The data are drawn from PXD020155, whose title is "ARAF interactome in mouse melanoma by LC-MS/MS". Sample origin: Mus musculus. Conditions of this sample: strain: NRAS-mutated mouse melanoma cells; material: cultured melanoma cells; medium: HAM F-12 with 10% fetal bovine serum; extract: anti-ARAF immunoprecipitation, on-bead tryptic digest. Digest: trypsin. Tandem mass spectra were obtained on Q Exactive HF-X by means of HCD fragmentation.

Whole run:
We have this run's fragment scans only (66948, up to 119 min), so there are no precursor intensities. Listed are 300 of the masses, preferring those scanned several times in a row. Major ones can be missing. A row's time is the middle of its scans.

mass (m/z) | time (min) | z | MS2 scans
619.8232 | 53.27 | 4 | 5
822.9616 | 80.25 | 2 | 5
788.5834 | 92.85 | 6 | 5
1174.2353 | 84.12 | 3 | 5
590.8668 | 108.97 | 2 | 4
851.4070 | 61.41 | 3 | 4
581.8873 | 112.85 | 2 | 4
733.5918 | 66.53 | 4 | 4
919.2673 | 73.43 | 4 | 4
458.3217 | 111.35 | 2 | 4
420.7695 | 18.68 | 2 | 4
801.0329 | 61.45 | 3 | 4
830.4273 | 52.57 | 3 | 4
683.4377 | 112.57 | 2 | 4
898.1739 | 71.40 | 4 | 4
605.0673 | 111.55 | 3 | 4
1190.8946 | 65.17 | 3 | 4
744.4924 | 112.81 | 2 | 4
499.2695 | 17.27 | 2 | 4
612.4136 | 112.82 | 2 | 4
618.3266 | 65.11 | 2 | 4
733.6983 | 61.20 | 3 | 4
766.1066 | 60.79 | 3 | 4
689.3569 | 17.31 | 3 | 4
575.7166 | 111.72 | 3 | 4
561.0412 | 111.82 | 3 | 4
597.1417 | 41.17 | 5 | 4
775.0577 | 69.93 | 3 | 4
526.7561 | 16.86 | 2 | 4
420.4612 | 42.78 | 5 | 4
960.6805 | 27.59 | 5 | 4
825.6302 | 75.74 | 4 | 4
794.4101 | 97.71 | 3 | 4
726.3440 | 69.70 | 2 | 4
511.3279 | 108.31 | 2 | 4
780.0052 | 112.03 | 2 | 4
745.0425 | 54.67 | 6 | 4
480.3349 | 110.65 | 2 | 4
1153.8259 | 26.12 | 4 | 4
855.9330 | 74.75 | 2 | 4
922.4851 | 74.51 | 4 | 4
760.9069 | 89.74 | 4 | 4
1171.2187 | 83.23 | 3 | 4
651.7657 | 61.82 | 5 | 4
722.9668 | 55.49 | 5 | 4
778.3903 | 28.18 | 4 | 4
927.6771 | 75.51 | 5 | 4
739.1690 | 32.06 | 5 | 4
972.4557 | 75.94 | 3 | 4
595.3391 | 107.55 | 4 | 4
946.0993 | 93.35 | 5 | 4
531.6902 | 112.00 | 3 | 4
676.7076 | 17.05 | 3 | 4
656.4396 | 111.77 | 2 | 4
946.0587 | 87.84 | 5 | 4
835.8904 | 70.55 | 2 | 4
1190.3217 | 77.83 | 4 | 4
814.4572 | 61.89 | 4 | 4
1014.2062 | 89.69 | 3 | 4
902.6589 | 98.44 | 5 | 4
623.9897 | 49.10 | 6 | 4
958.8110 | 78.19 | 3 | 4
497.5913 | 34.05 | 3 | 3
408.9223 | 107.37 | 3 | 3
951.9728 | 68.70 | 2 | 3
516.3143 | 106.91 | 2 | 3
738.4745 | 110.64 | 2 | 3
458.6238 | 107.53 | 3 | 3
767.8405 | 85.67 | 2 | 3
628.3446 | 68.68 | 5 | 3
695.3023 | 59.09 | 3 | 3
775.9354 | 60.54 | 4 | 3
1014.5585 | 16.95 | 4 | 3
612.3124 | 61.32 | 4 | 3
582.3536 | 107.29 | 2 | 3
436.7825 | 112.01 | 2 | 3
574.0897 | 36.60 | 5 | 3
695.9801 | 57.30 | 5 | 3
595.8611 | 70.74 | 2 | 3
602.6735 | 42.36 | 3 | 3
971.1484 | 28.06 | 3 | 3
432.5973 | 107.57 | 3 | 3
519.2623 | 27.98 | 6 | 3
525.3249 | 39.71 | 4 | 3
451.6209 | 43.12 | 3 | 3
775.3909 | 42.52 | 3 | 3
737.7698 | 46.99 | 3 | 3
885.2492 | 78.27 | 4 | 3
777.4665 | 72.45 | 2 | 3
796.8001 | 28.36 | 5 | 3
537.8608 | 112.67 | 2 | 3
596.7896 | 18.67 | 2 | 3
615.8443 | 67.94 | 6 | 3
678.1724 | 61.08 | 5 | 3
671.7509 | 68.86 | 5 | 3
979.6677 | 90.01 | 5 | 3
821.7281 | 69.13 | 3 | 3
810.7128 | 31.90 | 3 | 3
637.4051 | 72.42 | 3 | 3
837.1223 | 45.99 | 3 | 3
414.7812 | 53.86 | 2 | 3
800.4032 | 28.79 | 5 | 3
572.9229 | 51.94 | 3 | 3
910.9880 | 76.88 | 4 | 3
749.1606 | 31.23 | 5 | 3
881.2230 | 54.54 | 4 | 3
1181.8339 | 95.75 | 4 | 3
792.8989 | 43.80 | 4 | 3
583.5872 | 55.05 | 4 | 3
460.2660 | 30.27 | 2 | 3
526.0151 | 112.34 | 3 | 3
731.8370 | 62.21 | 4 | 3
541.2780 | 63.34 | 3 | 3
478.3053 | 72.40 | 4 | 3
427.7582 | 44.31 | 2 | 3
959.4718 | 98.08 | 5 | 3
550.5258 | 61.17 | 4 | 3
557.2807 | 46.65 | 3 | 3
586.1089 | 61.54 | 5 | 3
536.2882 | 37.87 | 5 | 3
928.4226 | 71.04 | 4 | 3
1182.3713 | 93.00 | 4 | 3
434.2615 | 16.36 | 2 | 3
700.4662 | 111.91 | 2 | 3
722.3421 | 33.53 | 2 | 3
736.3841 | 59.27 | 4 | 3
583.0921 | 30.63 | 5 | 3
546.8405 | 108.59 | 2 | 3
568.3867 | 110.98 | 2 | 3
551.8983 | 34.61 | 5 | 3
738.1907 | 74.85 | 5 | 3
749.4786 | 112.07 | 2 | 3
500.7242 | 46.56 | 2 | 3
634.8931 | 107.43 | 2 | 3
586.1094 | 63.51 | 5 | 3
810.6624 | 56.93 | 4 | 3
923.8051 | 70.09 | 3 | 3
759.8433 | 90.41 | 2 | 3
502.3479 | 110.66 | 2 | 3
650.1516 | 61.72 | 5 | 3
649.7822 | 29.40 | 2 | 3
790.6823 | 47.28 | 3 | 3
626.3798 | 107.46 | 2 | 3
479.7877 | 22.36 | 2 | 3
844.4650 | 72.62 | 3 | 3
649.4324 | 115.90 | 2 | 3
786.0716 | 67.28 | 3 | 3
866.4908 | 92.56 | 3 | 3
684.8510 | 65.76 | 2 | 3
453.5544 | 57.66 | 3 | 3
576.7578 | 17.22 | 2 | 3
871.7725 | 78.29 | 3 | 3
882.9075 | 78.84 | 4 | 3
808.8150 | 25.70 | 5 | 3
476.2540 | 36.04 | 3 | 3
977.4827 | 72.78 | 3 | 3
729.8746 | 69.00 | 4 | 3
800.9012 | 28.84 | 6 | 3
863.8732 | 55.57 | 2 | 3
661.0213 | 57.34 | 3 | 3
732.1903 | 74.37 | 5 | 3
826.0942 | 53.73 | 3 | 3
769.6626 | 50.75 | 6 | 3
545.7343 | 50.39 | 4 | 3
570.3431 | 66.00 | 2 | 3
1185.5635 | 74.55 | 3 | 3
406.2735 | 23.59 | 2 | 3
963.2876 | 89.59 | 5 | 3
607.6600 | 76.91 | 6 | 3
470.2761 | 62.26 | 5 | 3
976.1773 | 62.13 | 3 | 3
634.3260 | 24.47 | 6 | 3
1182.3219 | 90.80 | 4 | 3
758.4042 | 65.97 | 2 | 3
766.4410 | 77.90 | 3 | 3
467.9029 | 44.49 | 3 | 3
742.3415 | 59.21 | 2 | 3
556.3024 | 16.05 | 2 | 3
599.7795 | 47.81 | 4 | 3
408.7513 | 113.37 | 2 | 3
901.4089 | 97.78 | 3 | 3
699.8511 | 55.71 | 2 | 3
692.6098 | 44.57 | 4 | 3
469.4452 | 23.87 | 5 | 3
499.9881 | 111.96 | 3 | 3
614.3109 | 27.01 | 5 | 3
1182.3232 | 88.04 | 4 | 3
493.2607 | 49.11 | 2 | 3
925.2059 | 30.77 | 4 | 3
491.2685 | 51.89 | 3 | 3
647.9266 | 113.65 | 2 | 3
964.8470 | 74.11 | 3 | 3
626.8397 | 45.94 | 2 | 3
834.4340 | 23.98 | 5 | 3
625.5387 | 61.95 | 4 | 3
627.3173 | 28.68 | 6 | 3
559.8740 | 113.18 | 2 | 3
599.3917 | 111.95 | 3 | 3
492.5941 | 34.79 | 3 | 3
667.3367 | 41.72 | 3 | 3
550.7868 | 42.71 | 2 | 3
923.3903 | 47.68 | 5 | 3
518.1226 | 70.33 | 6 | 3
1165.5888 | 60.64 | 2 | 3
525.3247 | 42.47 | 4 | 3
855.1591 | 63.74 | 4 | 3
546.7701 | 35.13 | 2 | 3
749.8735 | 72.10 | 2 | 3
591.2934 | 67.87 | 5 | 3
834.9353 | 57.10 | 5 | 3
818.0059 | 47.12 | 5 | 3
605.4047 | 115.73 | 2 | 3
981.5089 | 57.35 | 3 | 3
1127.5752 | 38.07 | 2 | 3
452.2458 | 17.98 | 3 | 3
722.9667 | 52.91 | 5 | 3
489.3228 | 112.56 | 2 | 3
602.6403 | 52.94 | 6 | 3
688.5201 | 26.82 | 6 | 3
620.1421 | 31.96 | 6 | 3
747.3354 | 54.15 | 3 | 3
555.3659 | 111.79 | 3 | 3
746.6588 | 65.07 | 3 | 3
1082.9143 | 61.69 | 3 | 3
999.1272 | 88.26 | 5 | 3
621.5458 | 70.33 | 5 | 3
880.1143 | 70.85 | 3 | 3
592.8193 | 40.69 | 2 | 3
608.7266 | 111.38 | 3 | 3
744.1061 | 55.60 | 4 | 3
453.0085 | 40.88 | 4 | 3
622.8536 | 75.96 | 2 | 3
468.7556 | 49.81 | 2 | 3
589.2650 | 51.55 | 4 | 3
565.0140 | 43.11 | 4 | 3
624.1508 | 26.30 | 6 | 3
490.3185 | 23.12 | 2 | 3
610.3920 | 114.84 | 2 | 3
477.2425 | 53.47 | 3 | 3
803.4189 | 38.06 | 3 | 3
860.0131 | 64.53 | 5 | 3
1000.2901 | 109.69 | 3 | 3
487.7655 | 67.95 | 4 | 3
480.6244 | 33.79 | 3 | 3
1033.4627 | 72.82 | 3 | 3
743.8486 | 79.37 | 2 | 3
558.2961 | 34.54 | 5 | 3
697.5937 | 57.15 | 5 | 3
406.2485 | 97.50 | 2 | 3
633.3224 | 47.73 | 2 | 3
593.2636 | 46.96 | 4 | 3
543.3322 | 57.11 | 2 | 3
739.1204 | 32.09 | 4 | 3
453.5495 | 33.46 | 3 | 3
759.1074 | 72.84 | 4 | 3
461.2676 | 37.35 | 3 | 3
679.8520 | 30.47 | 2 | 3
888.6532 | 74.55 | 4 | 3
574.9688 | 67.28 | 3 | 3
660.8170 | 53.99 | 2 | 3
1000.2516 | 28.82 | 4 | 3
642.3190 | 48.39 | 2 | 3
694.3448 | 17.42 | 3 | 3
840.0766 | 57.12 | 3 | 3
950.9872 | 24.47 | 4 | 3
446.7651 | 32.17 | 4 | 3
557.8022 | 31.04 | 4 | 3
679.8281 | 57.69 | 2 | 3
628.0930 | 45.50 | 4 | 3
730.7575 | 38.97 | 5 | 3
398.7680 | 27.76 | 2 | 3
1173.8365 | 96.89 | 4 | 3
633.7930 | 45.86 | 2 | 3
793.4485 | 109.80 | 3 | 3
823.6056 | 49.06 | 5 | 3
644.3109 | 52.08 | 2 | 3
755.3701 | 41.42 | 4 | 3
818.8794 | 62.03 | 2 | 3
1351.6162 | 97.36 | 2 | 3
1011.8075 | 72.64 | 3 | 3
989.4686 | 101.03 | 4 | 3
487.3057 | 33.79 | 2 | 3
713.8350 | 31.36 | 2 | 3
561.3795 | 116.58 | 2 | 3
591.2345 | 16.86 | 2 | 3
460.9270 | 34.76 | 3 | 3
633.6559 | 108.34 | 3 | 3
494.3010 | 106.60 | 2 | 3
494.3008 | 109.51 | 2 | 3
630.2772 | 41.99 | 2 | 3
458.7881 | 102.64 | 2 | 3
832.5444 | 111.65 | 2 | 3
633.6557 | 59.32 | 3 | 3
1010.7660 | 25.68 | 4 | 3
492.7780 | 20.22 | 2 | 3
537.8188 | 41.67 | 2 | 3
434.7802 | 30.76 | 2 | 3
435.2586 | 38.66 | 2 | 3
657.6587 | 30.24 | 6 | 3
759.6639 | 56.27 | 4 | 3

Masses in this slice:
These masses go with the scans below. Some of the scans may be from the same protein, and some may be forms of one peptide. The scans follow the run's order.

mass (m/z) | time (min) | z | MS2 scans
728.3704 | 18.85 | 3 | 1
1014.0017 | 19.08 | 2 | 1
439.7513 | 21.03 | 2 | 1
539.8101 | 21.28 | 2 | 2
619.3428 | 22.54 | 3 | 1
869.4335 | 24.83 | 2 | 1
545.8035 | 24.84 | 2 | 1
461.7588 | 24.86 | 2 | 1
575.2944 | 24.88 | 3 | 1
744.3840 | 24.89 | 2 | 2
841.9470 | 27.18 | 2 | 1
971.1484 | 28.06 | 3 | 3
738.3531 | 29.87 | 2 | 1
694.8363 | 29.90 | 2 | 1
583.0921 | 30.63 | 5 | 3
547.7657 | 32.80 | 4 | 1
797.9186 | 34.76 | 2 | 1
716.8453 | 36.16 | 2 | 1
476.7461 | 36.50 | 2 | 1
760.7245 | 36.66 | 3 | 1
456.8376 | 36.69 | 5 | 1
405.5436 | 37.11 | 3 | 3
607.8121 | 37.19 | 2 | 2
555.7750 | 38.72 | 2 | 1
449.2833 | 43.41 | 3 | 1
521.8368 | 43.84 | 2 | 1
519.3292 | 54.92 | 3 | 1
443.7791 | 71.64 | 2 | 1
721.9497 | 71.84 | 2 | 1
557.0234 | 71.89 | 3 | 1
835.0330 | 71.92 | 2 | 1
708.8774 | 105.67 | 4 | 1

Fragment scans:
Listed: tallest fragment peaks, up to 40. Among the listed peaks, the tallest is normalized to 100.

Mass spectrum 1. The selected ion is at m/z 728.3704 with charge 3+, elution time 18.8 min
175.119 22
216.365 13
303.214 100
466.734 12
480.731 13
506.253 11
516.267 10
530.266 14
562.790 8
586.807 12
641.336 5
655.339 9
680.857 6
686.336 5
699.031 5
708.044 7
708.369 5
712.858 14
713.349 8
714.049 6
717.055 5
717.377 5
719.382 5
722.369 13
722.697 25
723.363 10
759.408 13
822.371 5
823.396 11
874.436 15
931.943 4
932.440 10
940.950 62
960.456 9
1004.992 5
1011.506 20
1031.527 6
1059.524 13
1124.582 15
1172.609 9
Rank 1: GTFSHRHHVLHDQNVDKR (0.99)
Fragment ions: 303.214 [y2], 940.950 [b16^2], 722.697 [precursor-NH3^3], 175.119 [y1], 1011.506 [y8], 874.436 [y7], 1124.582 [y9], 530.266 [b9^2], 480.731 [b8^2], 759.408 [y6], 1059.524 [b9], 722.369 [precursor-H2O^3], 586.807 [b10^2], 823.396 [b7], 506.253 [y8^2], 932.440 [b16-NH3^2], 1172.609 [b10], 655.339 [b11^2], 960.456 [b8], 562.790 [y9^2], 1031.527 [a9], 680.857 [y11^2], 1004.992 [b17^2], 686.336 [b6], 931.943 [b16-H2O^2]

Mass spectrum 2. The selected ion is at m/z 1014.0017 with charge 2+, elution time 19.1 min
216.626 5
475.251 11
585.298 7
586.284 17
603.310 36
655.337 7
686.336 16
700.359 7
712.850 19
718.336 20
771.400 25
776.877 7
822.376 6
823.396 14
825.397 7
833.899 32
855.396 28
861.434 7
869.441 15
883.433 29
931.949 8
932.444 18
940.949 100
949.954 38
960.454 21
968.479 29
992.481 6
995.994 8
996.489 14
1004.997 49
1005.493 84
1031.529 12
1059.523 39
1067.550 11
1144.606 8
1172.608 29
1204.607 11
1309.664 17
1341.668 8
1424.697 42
Against scan 1, this peptide measures about 156.10 Da lighter. Recurring here: that scan's b6, b7, b8, b9, b10, b11^2 and b16^2. Shifted by that mass: scan 1's y6 to 603.310 (y5 here), y7 to 718.336 (y6 here), y8 to 855.396 (y7 here), y9 to 968.479 (y8 here).
Rank 1: GTFSHRHHVLHDQNVDK (0.99)
Fragment ions: 940.949 [b16^2], 1005.493 [precursor-NH3^2], 1004.997 [precursor-H2O^2], 1424.697 [b12], 1059.523 [b9], 603.310 [y5], 833.899 [b14^2], 968.479 [y8], 883.433 [b15^2], 1172.608 [b10], 855.396 [y7], 960.454 [b8], 718.336 [y6], 712.850 [b12^2], 932.444 [b16-NH3^2], 1309.664 [b11], 586.284 [y5-NH3], 686.336 [b6], 823.396 [b7], 1031.529 [a9], 475.251 [y4], 1067.550 [y9], 1204.607 [y10], 1341.668 [y11], 931.949 [b16-H2O^2], 1144.606 [a10], 861.434 [y14^2], 655.337 [b11^2], 776.877 [b13^2], 585.298 [y5-H2O]

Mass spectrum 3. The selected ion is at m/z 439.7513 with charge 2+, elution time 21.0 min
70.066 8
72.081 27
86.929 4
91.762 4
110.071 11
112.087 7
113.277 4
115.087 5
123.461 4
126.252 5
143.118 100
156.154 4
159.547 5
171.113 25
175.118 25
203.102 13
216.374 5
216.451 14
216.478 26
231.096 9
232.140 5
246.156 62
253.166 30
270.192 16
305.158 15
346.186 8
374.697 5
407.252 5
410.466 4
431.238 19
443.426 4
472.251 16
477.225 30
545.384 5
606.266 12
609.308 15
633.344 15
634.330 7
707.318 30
Rank 1: LRHPEAR (0.85)
Fragment ions: 246.156 [y2], 253.166 [b2-NH3], 175.118 [y1], 431.238 [precursor-NH3^2], 472.251 [y4], 270.192 [b2], 609.308 [y5], 305.158 [y5^2], 633.344 [b5], 110.071 [H immonium], 70.066 [P immonium], 112.087 [R-NH3 immonium], 374.697 [y6-NH3^2], 407.252 [b3]

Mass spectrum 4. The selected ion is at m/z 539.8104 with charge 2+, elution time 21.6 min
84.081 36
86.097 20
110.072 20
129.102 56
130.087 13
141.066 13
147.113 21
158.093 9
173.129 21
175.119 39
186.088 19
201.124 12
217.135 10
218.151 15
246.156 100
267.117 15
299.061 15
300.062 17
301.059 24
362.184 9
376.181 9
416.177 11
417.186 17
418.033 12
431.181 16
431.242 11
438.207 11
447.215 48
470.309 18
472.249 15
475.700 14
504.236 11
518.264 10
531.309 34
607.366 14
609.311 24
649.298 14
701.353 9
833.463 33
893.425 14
Compared with scan 3, the neutral mass is about 200.12 Da heavier. Recurring here: that scan's y1, y2, y4 and y5. Shifted by that mass: scan 3's b2 to 470.309 (b4 here), b3 to 607.366 (b5 here), b5 to 833.463 (b7 here).
Rank 1: SLLRHPEAR (0.99)
Fragment ions: 246.156 [y2], 175.119 [y1], 833.463 [b7], 609.311 [y5], 173.129 [a2], 110.072 [H immonium], 86.097 [L/I immonium], 470.309 [b4], 472.249 [y4], 607.366 [b5], 201.124 [b2], 431.242 [y7-NH3^2], 158.093 [y1-NH3]

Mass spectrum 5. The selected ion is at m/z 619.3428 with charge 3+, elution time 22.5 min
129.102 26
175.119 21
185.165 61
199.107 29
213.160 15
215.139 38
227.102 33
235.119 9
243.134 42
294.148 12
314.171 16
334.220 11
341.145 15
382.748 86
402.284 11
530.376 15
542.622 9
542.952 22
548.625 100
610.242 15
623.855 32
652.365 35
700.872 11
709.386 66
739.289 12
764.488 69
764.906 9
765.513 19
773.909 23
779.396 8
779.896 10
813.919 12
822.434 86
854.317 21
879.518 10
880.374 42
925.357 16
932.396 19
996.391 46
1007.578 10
Rank 1: VIPENGPAAQDPHKVKR (0.99)
Fragment ions: 548.625 [y15^3], 382.748 [y6^2], 822.434 [y15^2], 764.488 [y6], 709.386 [y13^2], 185.165 [a2], 652.365 [y12^2], 227.102 [internal PE], 623.855 [y11^2], 199.107 [internal PE-CO], 773.909 [y14^2], 175.119 [y1], 213.160 [b2], 530.376 [y4], 341.145 [internal PEN], 813.919 [y15-NH3^2], 700.872 [y13-NH3^2], 334.220 [y5^2], 402.284 [y3], 879.518 [y7], 1007.578 [y8], 764.906 [y14-H2O^2], 235.119 [internal PH]

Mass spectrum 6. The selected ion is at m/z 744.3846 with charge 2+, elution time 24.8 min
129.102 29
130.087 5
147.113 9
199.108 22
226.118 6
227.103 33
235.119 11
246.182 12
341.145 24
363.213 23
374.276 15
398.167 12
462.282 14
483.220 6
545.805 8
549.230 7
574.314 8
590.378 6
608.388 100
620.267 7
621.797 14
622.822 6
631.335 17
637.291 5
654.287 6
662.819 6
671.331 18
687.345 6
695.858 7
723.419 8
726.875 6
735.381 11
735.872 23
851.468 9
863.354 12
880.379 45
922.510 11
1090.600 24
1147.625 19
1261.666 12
Rank 1: PENGPAAQDPHKVK (0.99)
Fragment ions: 608.388 [y5], 880.379 [b9], 227.103 [b2], 129.102 [y1-H2O], 1090.600 [y10], 341.145 [b3], 735.872 [precursor-NH3^2], 363.213 [internal PHK], 199.108 [a2], 1147.625 [y11], 671.331 [b13^2], 631.335 [y12^2], 374.276 [y3], 621.797 [b12^2], 462.282 [internal PHKV], 1261.666 [y12], 398.167 [b4], 246.182 [y2], 863.354 [b9-NH3], 735.381 [precursor-H2O^2], 922.510 [y8], 235.119 [internal PH], 851.468 [y7], 147.113 [y1], 723.419 [y6], 545.805 [y10^2], 574.314 [y11^2], 695.858 [y13^2], 549.230 [b6-NH3], 620.267 [b7-NH3], 662.819 [b13-NH3^2], 226.118 [internal GPA], 687.345 [y13-NH3^2], 622.822 [y12-NH3^2], 483.220 [internal PAAQD], 637.291 [b7], 130.087 [y1-NH3]

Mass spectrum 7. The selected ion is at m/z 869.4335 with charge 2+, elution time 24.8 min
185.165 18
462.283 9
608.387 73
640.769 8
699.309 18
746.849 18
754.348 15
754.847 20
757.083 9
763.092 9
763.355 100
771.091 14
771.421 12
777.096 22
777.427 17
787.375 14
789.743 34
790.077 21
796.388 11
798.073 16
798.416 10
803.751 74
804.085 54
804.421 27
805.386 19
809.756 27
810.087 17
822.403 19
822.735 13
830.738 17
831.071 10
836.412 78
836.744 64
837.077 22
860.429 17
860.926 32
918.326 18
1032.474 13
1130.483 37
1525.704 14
Rank 1: VIPENGPAAQDPHKVK and a calcium ion in place of two protons (+37.947 Da), position not fixed by the fragments (0.30)
Fragment ions: 763.355 [y14^2], 608.387 [y5], 1130.483 [b11], 860.926 [precursor-NH3^2], 754.847 [y14-NH3^2], 746.849 [b14^2], 185.165 [a2], 860.429 [precursor-H2O^2], 754.348 [y14-H2O^2], 1525.704 [y14], 787.375 [b15-H2O^2], 796.388 [b15^2], 462.283 [internal PHKV]

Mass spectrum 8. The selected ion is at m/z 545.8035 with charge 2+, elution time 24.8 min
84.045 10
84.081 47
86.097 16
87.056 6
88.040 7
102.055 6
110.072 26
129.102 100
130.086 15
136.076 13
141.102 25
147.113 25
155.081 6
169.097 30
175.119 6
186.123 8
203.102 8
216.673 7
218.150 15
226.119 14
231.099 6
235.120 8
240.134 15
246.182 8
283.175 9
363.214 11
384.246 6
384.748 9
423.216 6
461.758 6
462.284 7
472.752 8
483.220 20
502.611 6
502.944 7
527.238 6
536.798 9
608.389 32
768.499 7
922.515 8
Compared with scan 6, the neutral mass is about 397.16 Da lighter. The peaks in common include scan 6's y1, y2, y5 and y8. Moved by the same mass, divided by the ion's charge: scan 6's b7 to 240.134 (b3 here), b9 to 483.220 (b5 here), b12^2 to 423.216 (b8^2 here), b13^2 to 472.752 (b9^2 here).
Rank 1: PAAQDPHKVK (0.99)
Fragment ions: 129.102 [y1-H2O], 84.081 [K-NH3 immonium], 608.389 [y5], 169.097 [b2], 110.072 [H immonium], 141.102 [a2], 147.113 [y1], 483.220 [b5], 130.086 [y1-NH3], 240.134 [b3], 363.214 [internal PHK], 84.045 [Q-NH3 immonium], 536.798 [precursor-H2O^2], 246.182 [y2], 922.515 [y8], 472.752 [b9^2], 88.040 [D immonium], 462.284 [internal PHKV], 461.758 [y8^2], 423.216 [b8^2]

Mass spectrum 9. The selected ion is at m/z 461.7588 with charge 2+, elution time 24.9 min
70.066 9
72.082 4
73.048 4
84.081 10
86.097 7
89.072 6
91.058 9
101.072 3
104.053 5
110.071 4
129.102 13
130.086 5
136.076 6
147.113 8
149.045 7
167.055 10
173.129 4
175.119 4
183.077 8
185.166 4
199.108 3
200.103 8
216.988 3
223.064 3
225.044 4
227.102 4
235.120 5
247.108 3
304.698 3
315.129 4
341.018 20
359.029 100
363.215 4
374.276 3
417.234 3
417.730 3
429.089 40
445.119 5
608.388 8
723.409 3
Against scan 8, the neutral mass is about 168.09 Da lighter. Shared peaks include scan 8's y1 and y5. Moved by the same mass: that scan's b5 to 315.129 (b3 here).
Rank 1: AQDPHKVK (0.95)
Fragment ions: 129.102 [y1-H2O], 84.081 [K-NH3 immonium], 70.066 [P immonium], 200.103 [b2], 147.113 [y1], 608.388 [y5], 183.077 [b2-NH3], 130.086 [y1-NH3], 363.215 [internal PHK], 72.082 [V immonium], 315.129 [b3], 110.071 [H immonium], 101.072 [Q immonium], 304.698 [y5^2], 417.730 [y7-NH3^2], 723.409 [y6], 374.276 [y3], 417.234 [y7-H2O^2]

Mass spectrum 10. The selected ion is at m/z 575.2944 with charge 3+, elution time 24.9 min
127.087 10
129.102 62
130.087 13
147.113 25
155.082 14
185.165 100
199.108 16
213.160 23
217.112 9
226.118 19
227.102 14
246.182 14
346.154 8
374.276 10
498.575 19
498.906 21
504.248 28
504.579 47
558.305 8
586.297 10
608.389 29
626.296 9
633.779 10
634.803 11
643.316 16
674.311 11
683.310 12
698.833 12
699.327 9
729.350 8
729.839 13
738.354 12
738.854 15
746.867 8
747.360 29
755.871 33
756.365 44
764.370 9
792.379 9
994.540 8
Against scan 5, the neutral mass is about 132.15 Da lighter. The peaks in common include that scan's b2. Moved by the same mass, divided by the ion's charge: scan 5's y12^2 to 586.297 (y11^2 here), y13^2 to 643.316 (y12^2 here), y15^2 to 756.365 (y14^2 here), y15^3 to 504.579 (y14^3 here).
Rank 1: VIPENGPAAQDPHKVK, carrying an aluminium ion in place of three protons (+23.958 Da) at an undetermined site (0.90)
Fragment ions: 185.165 [a2], 129.102 [y1-H2O], 504.579 [y14^3], 756.365 [y14^2], 608.389 [y5], 147.113 [y1], 213.160 [b2], 226.118 [internal GPA], 199.108 [internal PE-CO], 643.316 [y12^2], 155.082 [internal GP], 227.102 [internal PE], 246.182 [y2], 130.087 [y1-NH3], 698.833 [y13-H2O^2], 634.803 [y12-NH3^2], 127.087 [internal GP-CO], 374.276 [y3], 586.297 [y11^2], 699.327 [y13-NH3^2]

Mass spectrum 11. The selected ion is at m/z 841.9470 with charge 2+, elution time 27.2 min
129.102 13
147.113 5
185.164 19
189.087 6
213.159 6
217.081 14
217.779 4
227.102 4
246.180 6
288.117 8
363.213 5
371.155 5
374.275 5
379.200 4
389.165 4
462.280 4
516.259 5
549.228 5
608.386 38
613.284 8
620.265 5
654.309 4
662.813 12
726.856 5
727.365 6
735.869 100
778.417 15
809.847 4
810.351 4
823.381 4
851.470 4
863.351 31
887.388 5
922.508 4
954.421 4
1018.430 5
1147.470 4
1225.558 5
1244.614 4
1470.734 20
Compared with scan 10, this peptide measures about 40.98 Da lighter. The peaks in common include scan 10's b2, y1, y2, y3 and y5. Shifted by that mass, divided by the ion's charge: scan 10's y14^2 to 735.869.
Rank 1: VIPEN[Ammonia-loss]GPAAQDPHKVK (0.70)
Fragment ions: 735.869 [y14^2], 608.386 [y5], 1470.734 [y14], 185.164 [a2], 129.102 [y1-H2O], 213.159 [b2], 246.180 [y2], 363.213 [internal PHK], 549.228 [internal PEN[Ammonia-loss]GPA], 726.856 [y14-H2O^2], 147.113 [y1], 374.275 [y3], 922.508 [y8], 851.470 [y7], 462.280 [internal PHKV], 227.102 [internal PE]

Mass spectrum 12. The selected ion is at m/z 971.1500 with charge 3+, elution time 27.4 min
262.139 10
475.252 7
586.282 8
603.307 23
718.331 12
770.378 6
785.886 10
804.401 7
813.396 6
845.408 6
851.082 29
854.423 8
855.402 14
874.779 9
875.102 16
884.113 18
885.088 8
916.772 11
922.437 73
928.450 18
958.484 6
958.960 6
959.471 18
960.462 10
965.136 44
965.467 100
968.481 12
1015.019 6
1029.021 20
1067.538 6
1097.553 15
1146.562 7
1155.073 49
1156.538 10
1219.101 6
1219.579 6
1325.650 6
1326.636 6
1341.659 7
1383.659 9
Compared with scan 2, this peptide measures about 884.44 Da heavier. Shared peaks include that scan's y4, y5, y6, y7, y8, y9 and y11. Moved by the same mass, divided by the ion's charge: that scan's b11^2 to 1097.553 (b19^2 here), b12^2 to 1155.073 (b20^2 here), b13^2 to 1219.101 (b21^2 here), b15^2 to 1325.650 (b23^2 here).
Rank 1: LSGQDVERGTFSHRHHVLHDQNVDK (0.90)
Fragment ions: 965.467 [precursor-NH3^3], 1155.073 [b20^2], 965.136 [precursor-H2O^3], 603.307 [y5], 1029.021 [b18^2], 1097.553 [b19^2], 855.402 [y7], 968.481 [y8], 718.331 [y6], 262.139 [y2], 785.886 [b14^2], 854.423 [b15^2], 586.282 [y5-NH3], 1146.562 [b20-NH3^2], 475.252 [y4], 1341.659 [y11], 1219.101 [b21^2], 845.408 [b15-H2O^2], 1325.650 [b23^2], 1067.538 [y9]

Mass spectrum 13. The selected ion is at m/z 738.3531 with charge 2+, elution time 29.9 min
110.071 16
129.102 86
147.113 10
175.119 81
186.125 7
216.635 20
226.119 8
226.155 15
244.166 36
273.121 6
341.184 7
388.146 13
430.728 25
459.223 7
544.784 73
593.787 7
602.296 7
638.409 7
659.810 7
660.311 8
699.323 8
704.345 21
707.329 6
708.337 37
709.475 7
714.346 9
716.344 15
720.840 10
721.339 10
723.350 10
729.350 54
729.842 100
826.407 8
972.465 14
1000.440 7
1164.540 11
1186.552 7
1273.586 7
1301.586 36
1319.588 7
Rank 1: SGQDVERGTFSHR (0.99)
Fragment ions: 729.842 [precursor-NH3^2], 175.119 [y1], 544.784 [y9^2], 729.350 [precursor-H2O^2], 1301.586 [b12], 430.728 [y7^2], 704.345 [y6], 110.071 [H immonium], 972.465 [y8-NH3], 388.146 [b4], 1273.586 [a12], 593.787 [y10-NH3^2], 602.296 [y10^2], 1186.552 [y10-NH3], 273.121 [b3]

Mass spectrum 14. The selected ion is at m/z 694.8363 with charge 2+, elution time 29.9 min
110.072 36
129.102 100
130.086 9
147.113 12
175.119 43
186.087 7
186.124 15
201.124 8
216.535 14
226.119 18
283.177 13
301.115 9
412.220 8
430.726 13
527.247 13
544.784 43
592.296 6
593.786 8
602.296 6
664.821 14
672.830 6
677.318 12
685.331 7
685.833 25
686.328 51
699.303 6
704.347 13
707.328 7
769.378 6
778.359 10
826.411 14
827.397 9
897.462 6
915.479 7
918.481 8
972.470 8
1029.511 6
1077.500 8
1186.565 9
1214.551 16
Against scan 13, the neutral mass is about 87.03 Da lighter. Shared peaks include that scan's y1, y6, y7^2, y9^2 and y10^2. Moved by the same mass: scan 13's b3 to 186.087 (b2 here), b4 to 301.115 (b3 here), b12 to 1214.551 (b11 here).
Rank 1: GQDVERGTFSHR (0.99)
Fragment ions: 686.328 [precursor-NH3^2], 544.784 [y9^2], 175.119 [y1], 110.072 [H immonium], 685.833 [precursor-H2O^2], 1214.551 [b11], 704.347 [y6], 430.726 [y7^2], 1186.565 [y10-NH3], 301.115 [b3], 593.786 [y10-NH3^2], 972.470 [b9-H2O], 1077.500 [b10], 685.331 [b6], 186.087 [b2], 602.296 [y10^2]

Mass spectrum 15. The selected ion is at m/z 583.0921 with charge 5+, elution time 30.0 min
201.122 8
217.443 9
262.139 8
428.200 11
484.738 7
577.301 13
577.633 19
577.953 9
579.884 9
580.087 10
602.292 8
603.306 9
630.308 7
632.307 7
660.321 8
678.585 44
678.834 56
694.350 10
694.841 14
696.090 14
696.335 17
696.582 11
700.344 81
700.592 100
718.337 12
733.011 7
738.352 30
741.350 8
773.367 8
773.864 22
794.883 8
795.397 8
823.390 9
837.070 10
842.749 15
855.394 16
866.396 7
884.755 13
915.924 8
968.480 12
The same neutral mass as scan 12, at another charge, but 3 min later. Recurring here: that scan's y2, y5, y6, y7 and y8.
Rank 1: LSGQDVERGTFSHRHHVLHDQNVDK (0.90)
Fragment ions: 855.394 [y7], 842.749 [y21^3], 968.480 [y8], 718.337 [y6], 428.200 [y7^2], 603.306 [y5], 262.139 [y2], 201.122 [b2], 484.738 [y8^2], 630.308 [b12-H2O^2]

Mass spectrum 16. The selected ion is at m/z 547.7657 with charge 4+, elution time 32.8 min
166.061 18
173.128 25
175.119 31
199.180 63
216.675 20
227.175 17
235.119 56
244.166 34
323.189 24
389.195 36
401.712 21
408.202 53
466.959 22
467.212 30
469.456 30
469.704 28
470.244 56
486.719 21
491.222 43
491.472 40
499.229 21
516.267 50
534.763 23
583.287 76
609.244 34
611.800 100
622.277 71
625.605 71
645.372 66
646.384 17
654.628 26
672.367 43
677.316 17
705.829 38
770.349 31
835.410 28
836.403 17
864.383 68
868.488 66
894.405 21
Rank 1: LLPHGMEGMGPEHSSARPER (0.99)
Fragment ions: 611.800 [y11^2], 583.287 [y10^2], 622.277 [y17^3], 864.383 [y16^2], 199.180 [a2], 235.119 [internal PH], 470.244 [y8^2], 408.202 [y11^3], 491.222 [y18^4], 491.472 [y18^4 isotope], 705.829 [y13^2], 389.195 [y10^3], 609.244 [internal PHGMEG], 770.349 [y14^2], 175.119 [y1], 467.212 [y17^4 isotope], 835.410 [b8], 654.628 [y18^3], 534.763 [y9^2], 466.959 [y17^4], 401.712 [y7^2], 227.175 [b2], 677.316 [y12^2]

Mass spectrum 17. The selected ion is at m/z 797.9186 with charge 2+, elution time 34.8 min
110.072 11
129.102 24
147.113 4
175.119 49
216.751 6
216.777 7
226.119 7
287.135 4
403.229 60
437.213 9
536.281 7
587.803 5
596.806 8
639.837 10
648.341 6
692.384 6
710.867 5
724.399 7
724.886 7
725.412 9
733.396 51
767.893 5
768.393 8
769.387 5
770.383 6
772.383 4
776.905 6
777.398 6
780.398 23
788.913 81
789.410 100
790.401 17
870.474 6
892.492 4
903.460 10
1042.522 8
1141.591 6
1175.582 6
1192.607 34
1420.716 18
Rank 1: EGIHVRLSGQDVER (0.99)
Fragment ions: 789.410 [precursor-NH3^2], 788.913 [precursor-H2O^2], 403.229 [y3], 733.396 [y13^2], 175.119 [y1], 1192.607 [b11], 1420.716 [b13], 110.072 [H immonium], 903.460 [y8], 437.213 [b4], 1042.522 [y9-NH3], 596.806 [b11^2], 724.886 [y13-NH3^2], 536.281 [b5], 692.384 [b6], 1175.582 [b11-NH3], 648.341 [y11^2], 1141.591 [y10-NH3], 587.803 [b11-H2O^2], 710.867 [b13^2], 287.135 [y2-NH3], 892.492 [b8]

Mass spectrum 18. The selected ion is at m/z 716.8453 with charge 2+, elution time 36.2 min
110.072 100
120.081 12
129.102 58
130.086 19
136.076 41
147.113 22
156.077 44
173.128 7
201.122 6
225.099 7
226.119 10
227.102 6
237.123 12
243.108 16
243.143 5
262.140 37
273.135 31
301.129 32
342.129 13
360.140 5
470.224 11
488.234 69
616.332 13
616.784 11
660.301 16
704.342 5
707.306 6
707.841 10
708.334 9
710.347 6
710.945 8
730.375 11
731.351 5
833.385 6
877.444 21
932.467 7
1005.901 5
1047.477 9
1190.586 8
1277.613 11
Rank 1: LSGQDVERGTFSH (0.99)
Fragment ions: 110.072 [H immonium], 156.077 [y1], 243.108 [y2], 660.301 [y12^2], 120.081 [F immonium], 1277.613 [b12], 616.784 [y11^2], 707.841 [precursor-H2O^2], 708.334 [precursor-NH3^2], 1047.477 [y9], 1190.586 [b11], 225.099 [y2-H2O], 932.467 [y8], 173.128 [a2], 833.385 [y7], 201.122 [b2], 704.342 [y6]

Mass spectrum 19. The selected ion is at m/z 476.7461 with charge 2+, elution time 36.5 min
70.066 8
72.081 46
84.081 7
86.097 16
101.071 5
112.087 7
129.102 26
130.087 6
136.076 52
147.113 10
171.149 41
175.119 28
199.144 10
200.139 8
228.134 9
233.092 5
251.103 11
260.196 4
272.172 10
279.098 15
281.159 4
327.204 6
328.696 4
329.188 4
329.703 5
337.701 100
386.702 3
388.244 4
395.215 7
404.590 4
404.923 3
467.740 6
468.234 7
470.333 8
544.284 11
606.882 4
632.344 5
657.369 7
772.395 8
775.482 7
Rank 1: YDLTRER (0.95)
Fragment ions: 337.701 [y5^2], 136.076 [Y immonium], 175.119 [y1], 86.097 [L/I immonium], 279.098 [b2], 251.103 [a2], 544.284 [y4-NH3], 772.395 [y6-NH3], 468.234 [precursor-NH3^2], 395.215 [y6^2], 112.087 [R-NH3 immonium], 657.369 [y5-NH3], 467.740 [precursor-H2O^2], 281.159 [y4^2], 328.696 [y5-H2O^2], 329.188 [y5-NH3^2], 386.702 [y6-NH3^2]

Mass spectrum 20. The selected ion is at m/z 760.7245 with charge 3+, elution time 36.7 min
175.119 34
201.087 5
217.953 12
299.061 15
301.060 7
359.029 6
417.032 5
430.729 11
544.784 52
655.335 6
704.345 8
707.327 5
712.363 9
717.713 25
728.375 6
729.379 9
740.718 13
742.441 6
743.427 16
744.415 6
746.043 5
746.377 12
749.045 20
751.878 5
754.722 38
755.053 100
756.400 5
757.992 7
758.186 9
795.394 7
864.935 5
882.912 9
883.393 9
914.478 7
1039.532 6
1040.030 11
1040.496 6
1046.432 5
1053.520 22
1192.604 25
Compared with scan 17, the neutral mass is about 685.33 Da heavier. The peaks in common include that scan's b11 and y1. Moved by the same mass, divided by the ion's charge: that scan's b13^2 to 1053.520 (b19^2 here).
Rank 1: EGIHVRLSGQDVERGTFSHR (0.60)
Fragment ions: 755.053 [precursor-NH3^3], 544.784 [y9^2], 754.722 [precursor-H2O^3], 175.119 [y1], 1192.604 [b11], 717.713 [y19^3], 1053.520 [b19^2], 430.729 [y7^2], 704.345 [y6]

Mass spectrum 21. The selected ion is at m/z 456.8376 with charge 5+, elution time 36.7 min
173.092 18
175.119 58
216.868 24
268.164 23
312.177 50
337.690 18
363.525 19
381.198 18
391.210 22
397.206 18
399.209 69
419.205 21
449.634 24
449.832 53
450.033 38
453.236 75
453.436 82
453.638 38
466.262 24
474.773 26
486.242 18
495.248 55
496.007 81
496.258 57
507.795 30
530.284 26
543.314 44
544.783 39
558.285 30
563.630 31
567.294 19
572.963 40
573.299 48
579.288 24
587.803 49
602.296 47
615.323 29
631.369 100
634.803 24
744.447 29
Compared with scan 13, this peptide measures about 804.46 Da heavier. Shared peaks include that scan's y1, y9^2 and y10^2.
Rank 1: EGIHVRLSGQDVERGTFSHR (0.90)
Fragment ions: 453.436 [precursor-NH3^5], 453.236 [precursor-H2O^5], 399.209 [y3], 175.119 [y1], 495.248 [y8^2], 312.177 [y2], 587.803 [b11-H2O^2], 602.296 [y10^2], 544.783 [y9^2], 453.638 [precursor-NH3^5 isotope], 615.323 [y16^3], 530.284 [b10-H2O^2], 466.262 [b9-H2O^2], 419.205 [b4-H2O], 363.525 [y9^3], 381.198 [y3-H2O], 337.690 [b6-H2O^2], 486.242 [y8-H2O^2]

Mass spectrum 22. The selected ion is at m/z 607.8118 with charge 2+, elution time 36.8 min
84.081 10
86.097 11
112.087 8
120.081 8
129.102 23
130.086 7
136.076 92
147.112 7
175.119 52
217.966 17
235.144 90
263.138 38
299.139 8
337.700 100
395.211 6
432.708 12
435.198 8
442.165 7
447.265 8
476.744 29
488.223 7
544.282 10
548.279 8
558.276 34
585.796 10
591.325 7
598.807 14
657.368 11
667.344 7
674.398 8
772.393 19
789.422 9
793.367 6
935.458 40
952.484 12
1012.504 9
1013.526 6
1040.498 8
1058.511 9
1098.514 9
Against scan 19, this peptide measures about 262.13 Da heavier. Shared peaks include scan 19's y1, y5^2 and y6^2.
Rank 1: VYYDLTRER (0.99)
Fragment ions: 337.700 [y5^2], 136.076 [Y immonium], 235.144 [a2], 175.119 [y1], 935.458 [y7-NH3], 263.138 [b2], 558.276 [y8^2], 476.744 [y7^2], 772.393 [y6-NH3], 598.807 [precursor-H2O^2], 952.484 [y7], 86.097 [L/I immonium], 657.368 [y5-NH3], 544.282 [y4-NH3], 1098.514 [y8-NH3], 789.422 [y6], 1012.504 [a8], 1040.498 [b8], 674.398 [y5], 112.087 [R-NH3 immonium], 395.211 [y6^2]

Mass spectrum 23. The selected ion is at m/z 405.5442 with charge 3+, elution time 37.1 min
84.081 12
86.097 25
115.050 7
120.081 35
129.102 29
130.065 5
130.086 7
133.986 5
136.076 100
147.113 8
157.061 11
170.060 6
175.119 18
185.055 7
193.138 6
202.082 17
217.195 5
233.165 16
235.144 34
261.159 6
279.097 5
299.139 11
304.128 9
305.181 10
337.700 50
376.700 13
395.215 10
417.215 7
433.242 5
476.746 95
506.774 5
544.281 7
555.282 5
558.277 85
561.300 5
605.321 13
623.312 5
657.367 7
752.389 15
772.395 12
Same neutral mass as scan 22, in a different charge state and at about the same time. The peaks in common include scan 22's y1, y5^2, y6^2, y7^2 and y8^2.
Rank 1: VYYDLTRER (0.99)
Fragment ions: 136.076 [Y immonium], 476.746 [y7^2], 558.277 [y8^2], 337.700 [y5^2], 235.144 [a2], 86.097 [L/I immonium], 175.119 [y1], 772.395 [y6-NH3], 395.215 [y6^2], 657.367 [y5-NH3], 544.281 [y4-NH3], 279.097 [internal YD]

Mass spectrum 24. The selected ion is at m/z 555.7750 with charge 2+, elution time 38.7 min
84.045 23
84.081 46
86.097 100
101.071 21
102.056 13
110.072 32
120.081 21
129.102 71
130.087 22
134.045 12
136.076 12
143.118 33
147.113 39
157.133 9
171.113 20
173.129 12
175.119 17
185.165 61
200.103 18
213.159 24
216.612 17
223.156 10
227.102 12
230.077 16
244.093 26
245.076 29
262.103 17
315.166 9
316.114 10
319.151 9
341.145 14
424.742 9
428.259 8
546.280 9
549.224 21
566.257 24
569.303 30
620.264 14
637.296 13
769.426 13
Against scan 5, this peptide measures about 745.47 Da lighter. Recurring here: scan 5's b2. Moved by the same mass: scan 5's y7 to 134.045 (y1 here), y8 to 262.103 (y2 here).
Rank 1: VIPENGPAAQD (0.65)
Fragment ions: 86.097 [L/I immonium], 185.165 [a2], 245.076 [y2-NH3], 244.093 [y2-H2O], 566.257 [internal PENGPA], 213.159 [b2], 84.045 [E-H2O immonium], 101.071 [Q immonium], 262.103 [y2], 341.145 [internal PEN], 102.056 [E immonium], 134.045 [y1], 316.114 [y3-NH3]

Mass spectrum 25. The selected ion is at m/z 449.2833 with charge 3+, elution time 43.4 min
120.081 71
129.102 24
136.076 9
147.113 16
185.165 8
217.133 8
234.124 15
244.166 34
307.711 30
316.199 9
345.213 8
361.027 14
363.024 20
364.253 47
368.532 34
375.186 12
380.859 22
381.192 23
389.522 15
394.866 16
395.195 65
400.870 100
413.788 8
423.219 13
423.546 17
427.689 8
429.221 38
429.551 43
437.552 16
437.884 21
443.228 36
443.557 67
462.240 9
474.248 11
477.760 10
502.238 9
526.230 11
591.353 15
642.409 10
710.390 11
Rank 1: FRKPLIVFTPK (0.80)
Fragment ions: 120.081 [F immonium], 244.166 [y2], 129.102 [y1-H2O], 147.113 [y1], 591.353 [y5], 642.409 [b5], 345.213 [y3]

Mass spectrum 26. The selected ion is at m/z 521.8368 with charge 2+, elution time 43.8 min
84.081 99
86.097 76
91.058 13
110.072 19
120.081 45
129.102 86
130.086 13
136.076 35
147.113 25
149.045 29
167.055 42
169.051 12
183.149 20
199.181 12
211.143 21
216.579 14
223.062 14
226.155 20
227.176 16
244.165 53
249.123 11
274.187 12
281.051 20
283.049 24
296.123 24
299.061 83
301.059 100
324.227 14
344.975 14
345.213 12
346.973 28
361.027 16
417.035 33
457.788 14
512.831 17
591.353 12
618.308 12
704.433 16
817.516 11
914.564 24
Rank 1: KPLIVFTPK (0.99)
Fragment ions: 84.081 [K-NH3 immonium], 129.102 [y1-H2O], 86.097 [L/I immonium], 244.165 [y2], 120.081 [F immonium], 147.113 [y1], 914.564 [y8], 226.155 [b2], 512.831 [precursor-H2O^2], 704.433 [y6], 457.788 [y8^2], 324.227 [internal PLI], 130.086 [y1-NH3], 591.353 [y5], 345.213 [y3], 817.516 [y7]

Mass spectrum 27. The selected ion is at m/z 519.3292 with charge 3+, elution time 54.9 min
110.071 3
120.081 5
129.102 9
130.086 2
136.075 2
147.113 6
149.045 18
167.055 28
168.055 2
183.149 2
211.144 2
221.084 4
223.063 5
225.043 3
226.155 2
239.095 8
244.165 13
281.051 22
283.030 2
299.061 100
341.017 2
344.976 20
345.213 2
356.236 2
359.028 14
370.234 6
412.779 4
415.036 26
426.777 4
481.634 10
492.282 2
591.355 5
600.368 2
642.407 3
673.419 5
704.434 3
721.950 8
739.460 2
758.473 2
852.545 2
Against scan 26, this peptide measures about 513.31 Da heavier. Shared peaks include scan 26's y1, y2, y3, y5 and y6. Moved by the same mass: that scan's b2 to 739.460 (b6 here).
Rank 1: LPFRKPLIVFTPK (0.99)
Fragment ions: 244.165 [y2], 481.634 [y12^3], 129.102 [y1-H2O], 721.950 [y12^2], 147.113 [y1], 370.234 [b6^2], 120.081 [F immonium], 591.355 [y5], 673.419 [y11^2], 426.777 [b7^2], 642.407 [b5], 704.434 [y6], 183.149 [a2], 226.155 [y2-H2O], 130.086 [y1-NH3], 345.213 [y3], 492.282 [y4], 852.545 [b7], 211.144 [b2], 739.460 [b6]

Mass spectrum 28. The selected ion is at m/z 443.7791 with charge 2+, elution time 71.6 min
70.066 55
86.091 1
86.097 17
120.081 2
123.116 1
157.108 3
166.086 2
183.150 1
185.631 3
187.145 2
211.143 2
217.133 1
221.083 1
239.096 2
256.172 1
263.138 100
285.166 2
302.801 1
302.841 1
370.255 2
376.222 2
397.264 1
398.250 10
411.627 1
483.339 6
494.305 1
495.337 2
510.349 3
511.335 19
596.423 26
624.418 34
Rank 1: RQILLPF (0.95)
Fragment ions: 263.138 [y2], 70.066 [P immonium], 624.418 [b5], 596.423 [a5], 511.335 [b4], 86.097 [L/I immonium], 398.250 [b3], 483.339 [a4], 166.086 [y1], 370.255 [a3], 376.222 [y3], 285.166 [b2], 120.081 [F immonium], 211.143 [internal LP], 494.305 [b4-NH3], 256.172 [b4^2], 183.150 [internal LP-CO]

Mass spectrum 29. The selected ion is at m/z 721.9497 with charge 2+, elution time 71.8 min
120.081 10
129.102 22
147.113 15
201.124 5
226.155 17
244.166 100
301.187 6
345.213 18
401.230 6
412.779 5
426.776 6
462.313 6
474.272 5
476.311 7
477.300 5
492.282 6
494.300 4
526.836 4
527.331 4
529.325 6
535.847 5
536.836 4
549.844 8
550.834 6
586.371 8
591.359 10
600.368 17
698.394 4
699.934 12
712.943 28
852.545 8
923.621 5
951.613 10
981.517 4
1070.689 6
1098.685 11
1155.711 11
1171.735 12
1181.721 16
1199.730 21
Relative to scan 27, the neutral mass is about 113.08 Da lighter. The peaks in common include scan 27's y1, y2, y3 and y4. Moved by the same mass: that scan's b5 to 529.325 (b4 here).
Rank 1: PFRKPLIVFTPK (0.99)
Fragment ions: 244.166 [y2], 712.943 [precursor-H2O^2], 129.102 [y1-H2O], 1199.730 [b10], 345.213 [y3], 600.368 [b10^2], 226.155 [y2-H2O], 1181.721 [b10-H2O], 147.113 [y1], 1171.735 [a10], 1098.685 [b9], 951.613 [b8], 120.081 [F immonium], 852.545 [b7], 549.844 [b9^2], 476.311 [b8^2], 401.230 [b3], 426.776 [b7^2], 529.325 [b4], 1070.689 [a9], 492.282 [y4], 474.272 [y4-H2O], 923.621 [a8]

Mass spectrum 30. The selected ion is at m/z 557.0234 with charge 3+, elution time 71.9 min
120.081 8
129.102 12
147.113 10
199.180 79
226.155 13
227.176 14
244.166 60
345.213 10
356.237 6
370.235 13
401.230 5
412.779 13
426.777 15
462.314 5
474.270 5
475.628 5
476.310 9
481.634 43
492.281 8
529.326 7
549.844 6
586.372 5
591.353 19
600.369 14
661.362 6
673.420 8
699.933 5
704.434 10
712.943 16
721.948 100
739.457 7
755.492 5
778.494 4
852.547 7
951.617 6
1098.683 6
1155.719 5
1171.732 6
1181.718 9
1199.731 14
Relative to scan 27, this peptide measures about 113.08 Da heavier. The peaks in common include that scan's y2, y3, y4, y5, y6, y11^2, y12^2 and y12^3. Shifted by that mass, divided by the ion's charge: scan 27's b5 to 755.492 (b6 here), b6 to 852.547 (b7 here), b6^2 to 426.777 (b7^2 here).
Rank 1: LLPFRKPLIVFTPK (0.99)
Fragment ions: 721.948 [y12^2], 199.180 [a2], 244.166 [y2], 481.634 [y12^3], 591.353 [y5], 712.943 [y12-H2O^2], 426.777 [b7^2], 227.176 [b2], 226.155 [y2-H2O], 129.102 [y1-H2O], 345.213 [y3], 704.434 [y6], 147.113 [y1], 120.081 [F immonium], 673.420 [y11^2], 492.281 [y4], 852.547 [b7], 529.326 [internal PFRK], 739.457 [internal PFRKPL], 474.270 [y4-H2O], 401.230 [internal PFR], 755.492 [b6], 778.494 [y13^2]

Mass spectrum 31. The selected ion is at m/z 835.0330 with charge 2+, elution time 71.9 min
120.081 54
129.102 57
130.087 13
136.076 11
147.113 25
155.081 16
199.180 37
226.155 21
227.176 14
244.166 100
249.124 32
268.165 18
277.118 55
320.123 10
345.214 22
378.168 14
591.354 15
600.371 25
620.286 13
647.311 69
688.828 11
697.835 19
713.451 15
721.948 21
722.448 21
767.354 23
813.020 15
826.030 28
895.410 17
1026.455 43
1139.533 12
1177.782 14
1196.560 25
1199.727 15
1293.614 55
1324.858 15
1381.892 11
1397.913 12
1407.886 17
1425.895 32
Same neutral mass as scan 30, in a different charge state and at about the same time. The peaks in common include scan 30's b2, y1, y2, y3, y5 and y12^2.
Rank 1: LLPFRKPLIVFTPK (0.90)
Fragment ions: 244.166 [y2], 129.102 [y1-H2O], 120.081 [F immonium], 199.180 [a2], 249.124 [internal FT], 1425.895 [b12], 826.030 [precursor-H2O^2], 147.113 [y1], 345.214 [y3], 226.155 [y2-H2O], 722.448 [y12^2 isotope], 721.948 [y12^2], 1407.886 [b12-H2O], 713.451 [b12^2], 1324.858 [b11], 591.354 [y5], 227.176 [b2], 1177.782 [b10], 130.087 [y1-NH3]

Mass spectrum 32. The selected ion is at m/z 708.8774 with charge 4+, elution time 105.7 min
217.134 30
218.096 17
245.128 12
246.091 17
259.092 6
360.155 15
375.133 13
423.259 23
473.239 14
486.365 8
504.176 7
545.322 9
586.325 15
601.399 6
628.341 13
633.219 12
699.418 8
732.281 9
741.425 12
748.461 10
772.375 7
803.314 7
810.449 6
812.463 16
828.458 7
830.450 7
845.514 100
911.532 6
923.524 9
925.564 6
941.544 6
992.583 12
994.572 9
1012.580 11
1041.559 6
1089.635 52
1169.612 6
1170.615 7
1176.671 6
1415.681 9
Rank 1: NMEEEVAITRIEQLSPFPFDLLLK (0.99)
Fragment ions: 845.514 [y7], 1089.635 [y9], 217.134 [internal PF-CO], 423.259 [y7^2], 246.091 [b2], 218.096 [a2], 586.325 [internal PFDLL], 360.155 [internal PFD], 473.239 [internal PFDL], 375.133 [b3], 992.583 [y8], 633.219 [b5], 245.128 [internal PF], 748.461 [y6], 732.281 [b6], 545.322 [y9^2], 1415.681 [b12], 486.365 [y4], 504.176 [b4], 772.375 [b13^2], 1176.671 [y10], 259.092 [internal EE]

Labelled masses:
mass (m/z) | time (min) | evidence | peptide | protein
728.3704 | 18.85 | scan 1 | GTFSHRHHVLHDQNVDKR | Ogdh
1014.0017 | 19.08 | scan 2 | GTFSHRHHVLHDQNVDK | Ogdh
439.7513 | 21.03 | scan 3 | LRHPEAR | Ogdh
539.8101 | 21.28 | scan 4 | SLLRHPEAR | Ogdh
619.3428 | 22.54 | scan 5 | VIPENGPAAQDPHKVKR | Ogdh
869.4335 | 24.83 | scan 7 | VIPENGPAAQDPHKVK + a calcium ion in place of two protons (+37.947 Da) (site open) (only a guess) | Ogdh, if the peptide is right
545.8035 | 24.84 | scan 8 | PAAQDPHKVK | Ogdh
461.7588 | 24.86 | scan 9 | AQDPHKVK | Ogdh
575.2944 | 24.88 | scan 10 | VIPENGPAAQDPHKVK with an aluminium ion in place of three protons (+23.958 Da) (unlocalised) | Ogdh
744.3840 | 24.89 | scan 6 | PENGPAAQDPHKVK | Ogdh
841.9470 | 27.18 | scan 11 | VIPEN[Ammonia-loss]GPAAQDPHKVK (uncertain) | Ogdh, if the peptide is right
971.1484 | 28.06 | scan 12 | LSGQDVERGTFSHRHHVLHDQNVDK | Ogdh
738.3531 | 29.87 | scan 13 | SGQDVERGTFSHR | Ogdh
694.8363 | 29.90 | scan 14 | GQDVERGTFSHR | Ogdh
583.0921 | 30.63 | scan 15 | LSGQDVERGTFSHRHHVLHDQNVDK | Ogdh
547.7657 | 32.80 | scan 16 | LLPHGMEGMGPEHSSARPER | Ogdh
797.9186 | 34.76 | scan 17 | EGIHVRLSGQDVER | Ogdh
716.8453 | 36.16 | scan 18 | LSGQDVERGTFSH | Ogdh
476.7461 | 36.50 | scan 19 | YDLTRER | Ogdh
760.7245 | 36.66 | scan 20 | EGIHVRLSGQDVERGTFSHR (uncertain) | Ogdh, if the peptide is right
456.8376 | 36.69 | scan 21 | EGIHVRLSGQDVERGTFSHR | Ogdh
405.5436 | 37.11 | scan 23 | VYYDLTRER | Ogdh
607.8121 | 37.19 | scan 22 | VYYDLTRER | Ogdh
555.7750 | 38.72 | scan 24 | VIPENGPAAQD (uncertain) | Ogdh, if the peptide is right
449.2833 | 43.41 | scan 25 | FRKPLIVFTPK (uncertain) | Ogdh, if the peptide is right
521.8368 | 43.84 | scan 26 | KPLIVFTPK | Ogdh
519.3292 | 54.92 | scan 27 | LPFRKPLIVFTPK | Ogdh
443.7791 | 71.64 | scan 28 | RQILLPF | Ogdh
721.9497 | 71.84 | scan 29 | PFRKPLIVFTPK | Ogdh
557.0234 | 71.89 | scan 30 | LLPFRKPLIVFTPK | Ogdh
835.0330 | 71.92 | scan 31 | LLPFRKPLIVFTPK | Ogdh
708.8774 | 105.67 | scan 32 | NMEEEVAITRIEQLSPFPFDLLLK | Ogdh

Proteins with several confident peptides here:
- Scans 1, 2, 3, 4, 5, 6, 8, 9, 10, 12, 13, 14, 15, 16, 17, 18, 19, 21, 22, 23, 26, 27, 28, 29, 30, 31 and 32: 24 peptides of 2-oxoglutarate dehydrogenase complex component E1 (Ogdh, Q60597). These scans cover residues 667-698, 778-797, 844-869, 884-900, 908-916 and 920-943 of its 1023 residues. Scans 7, 11, 20, 24 and 25 may belong here too.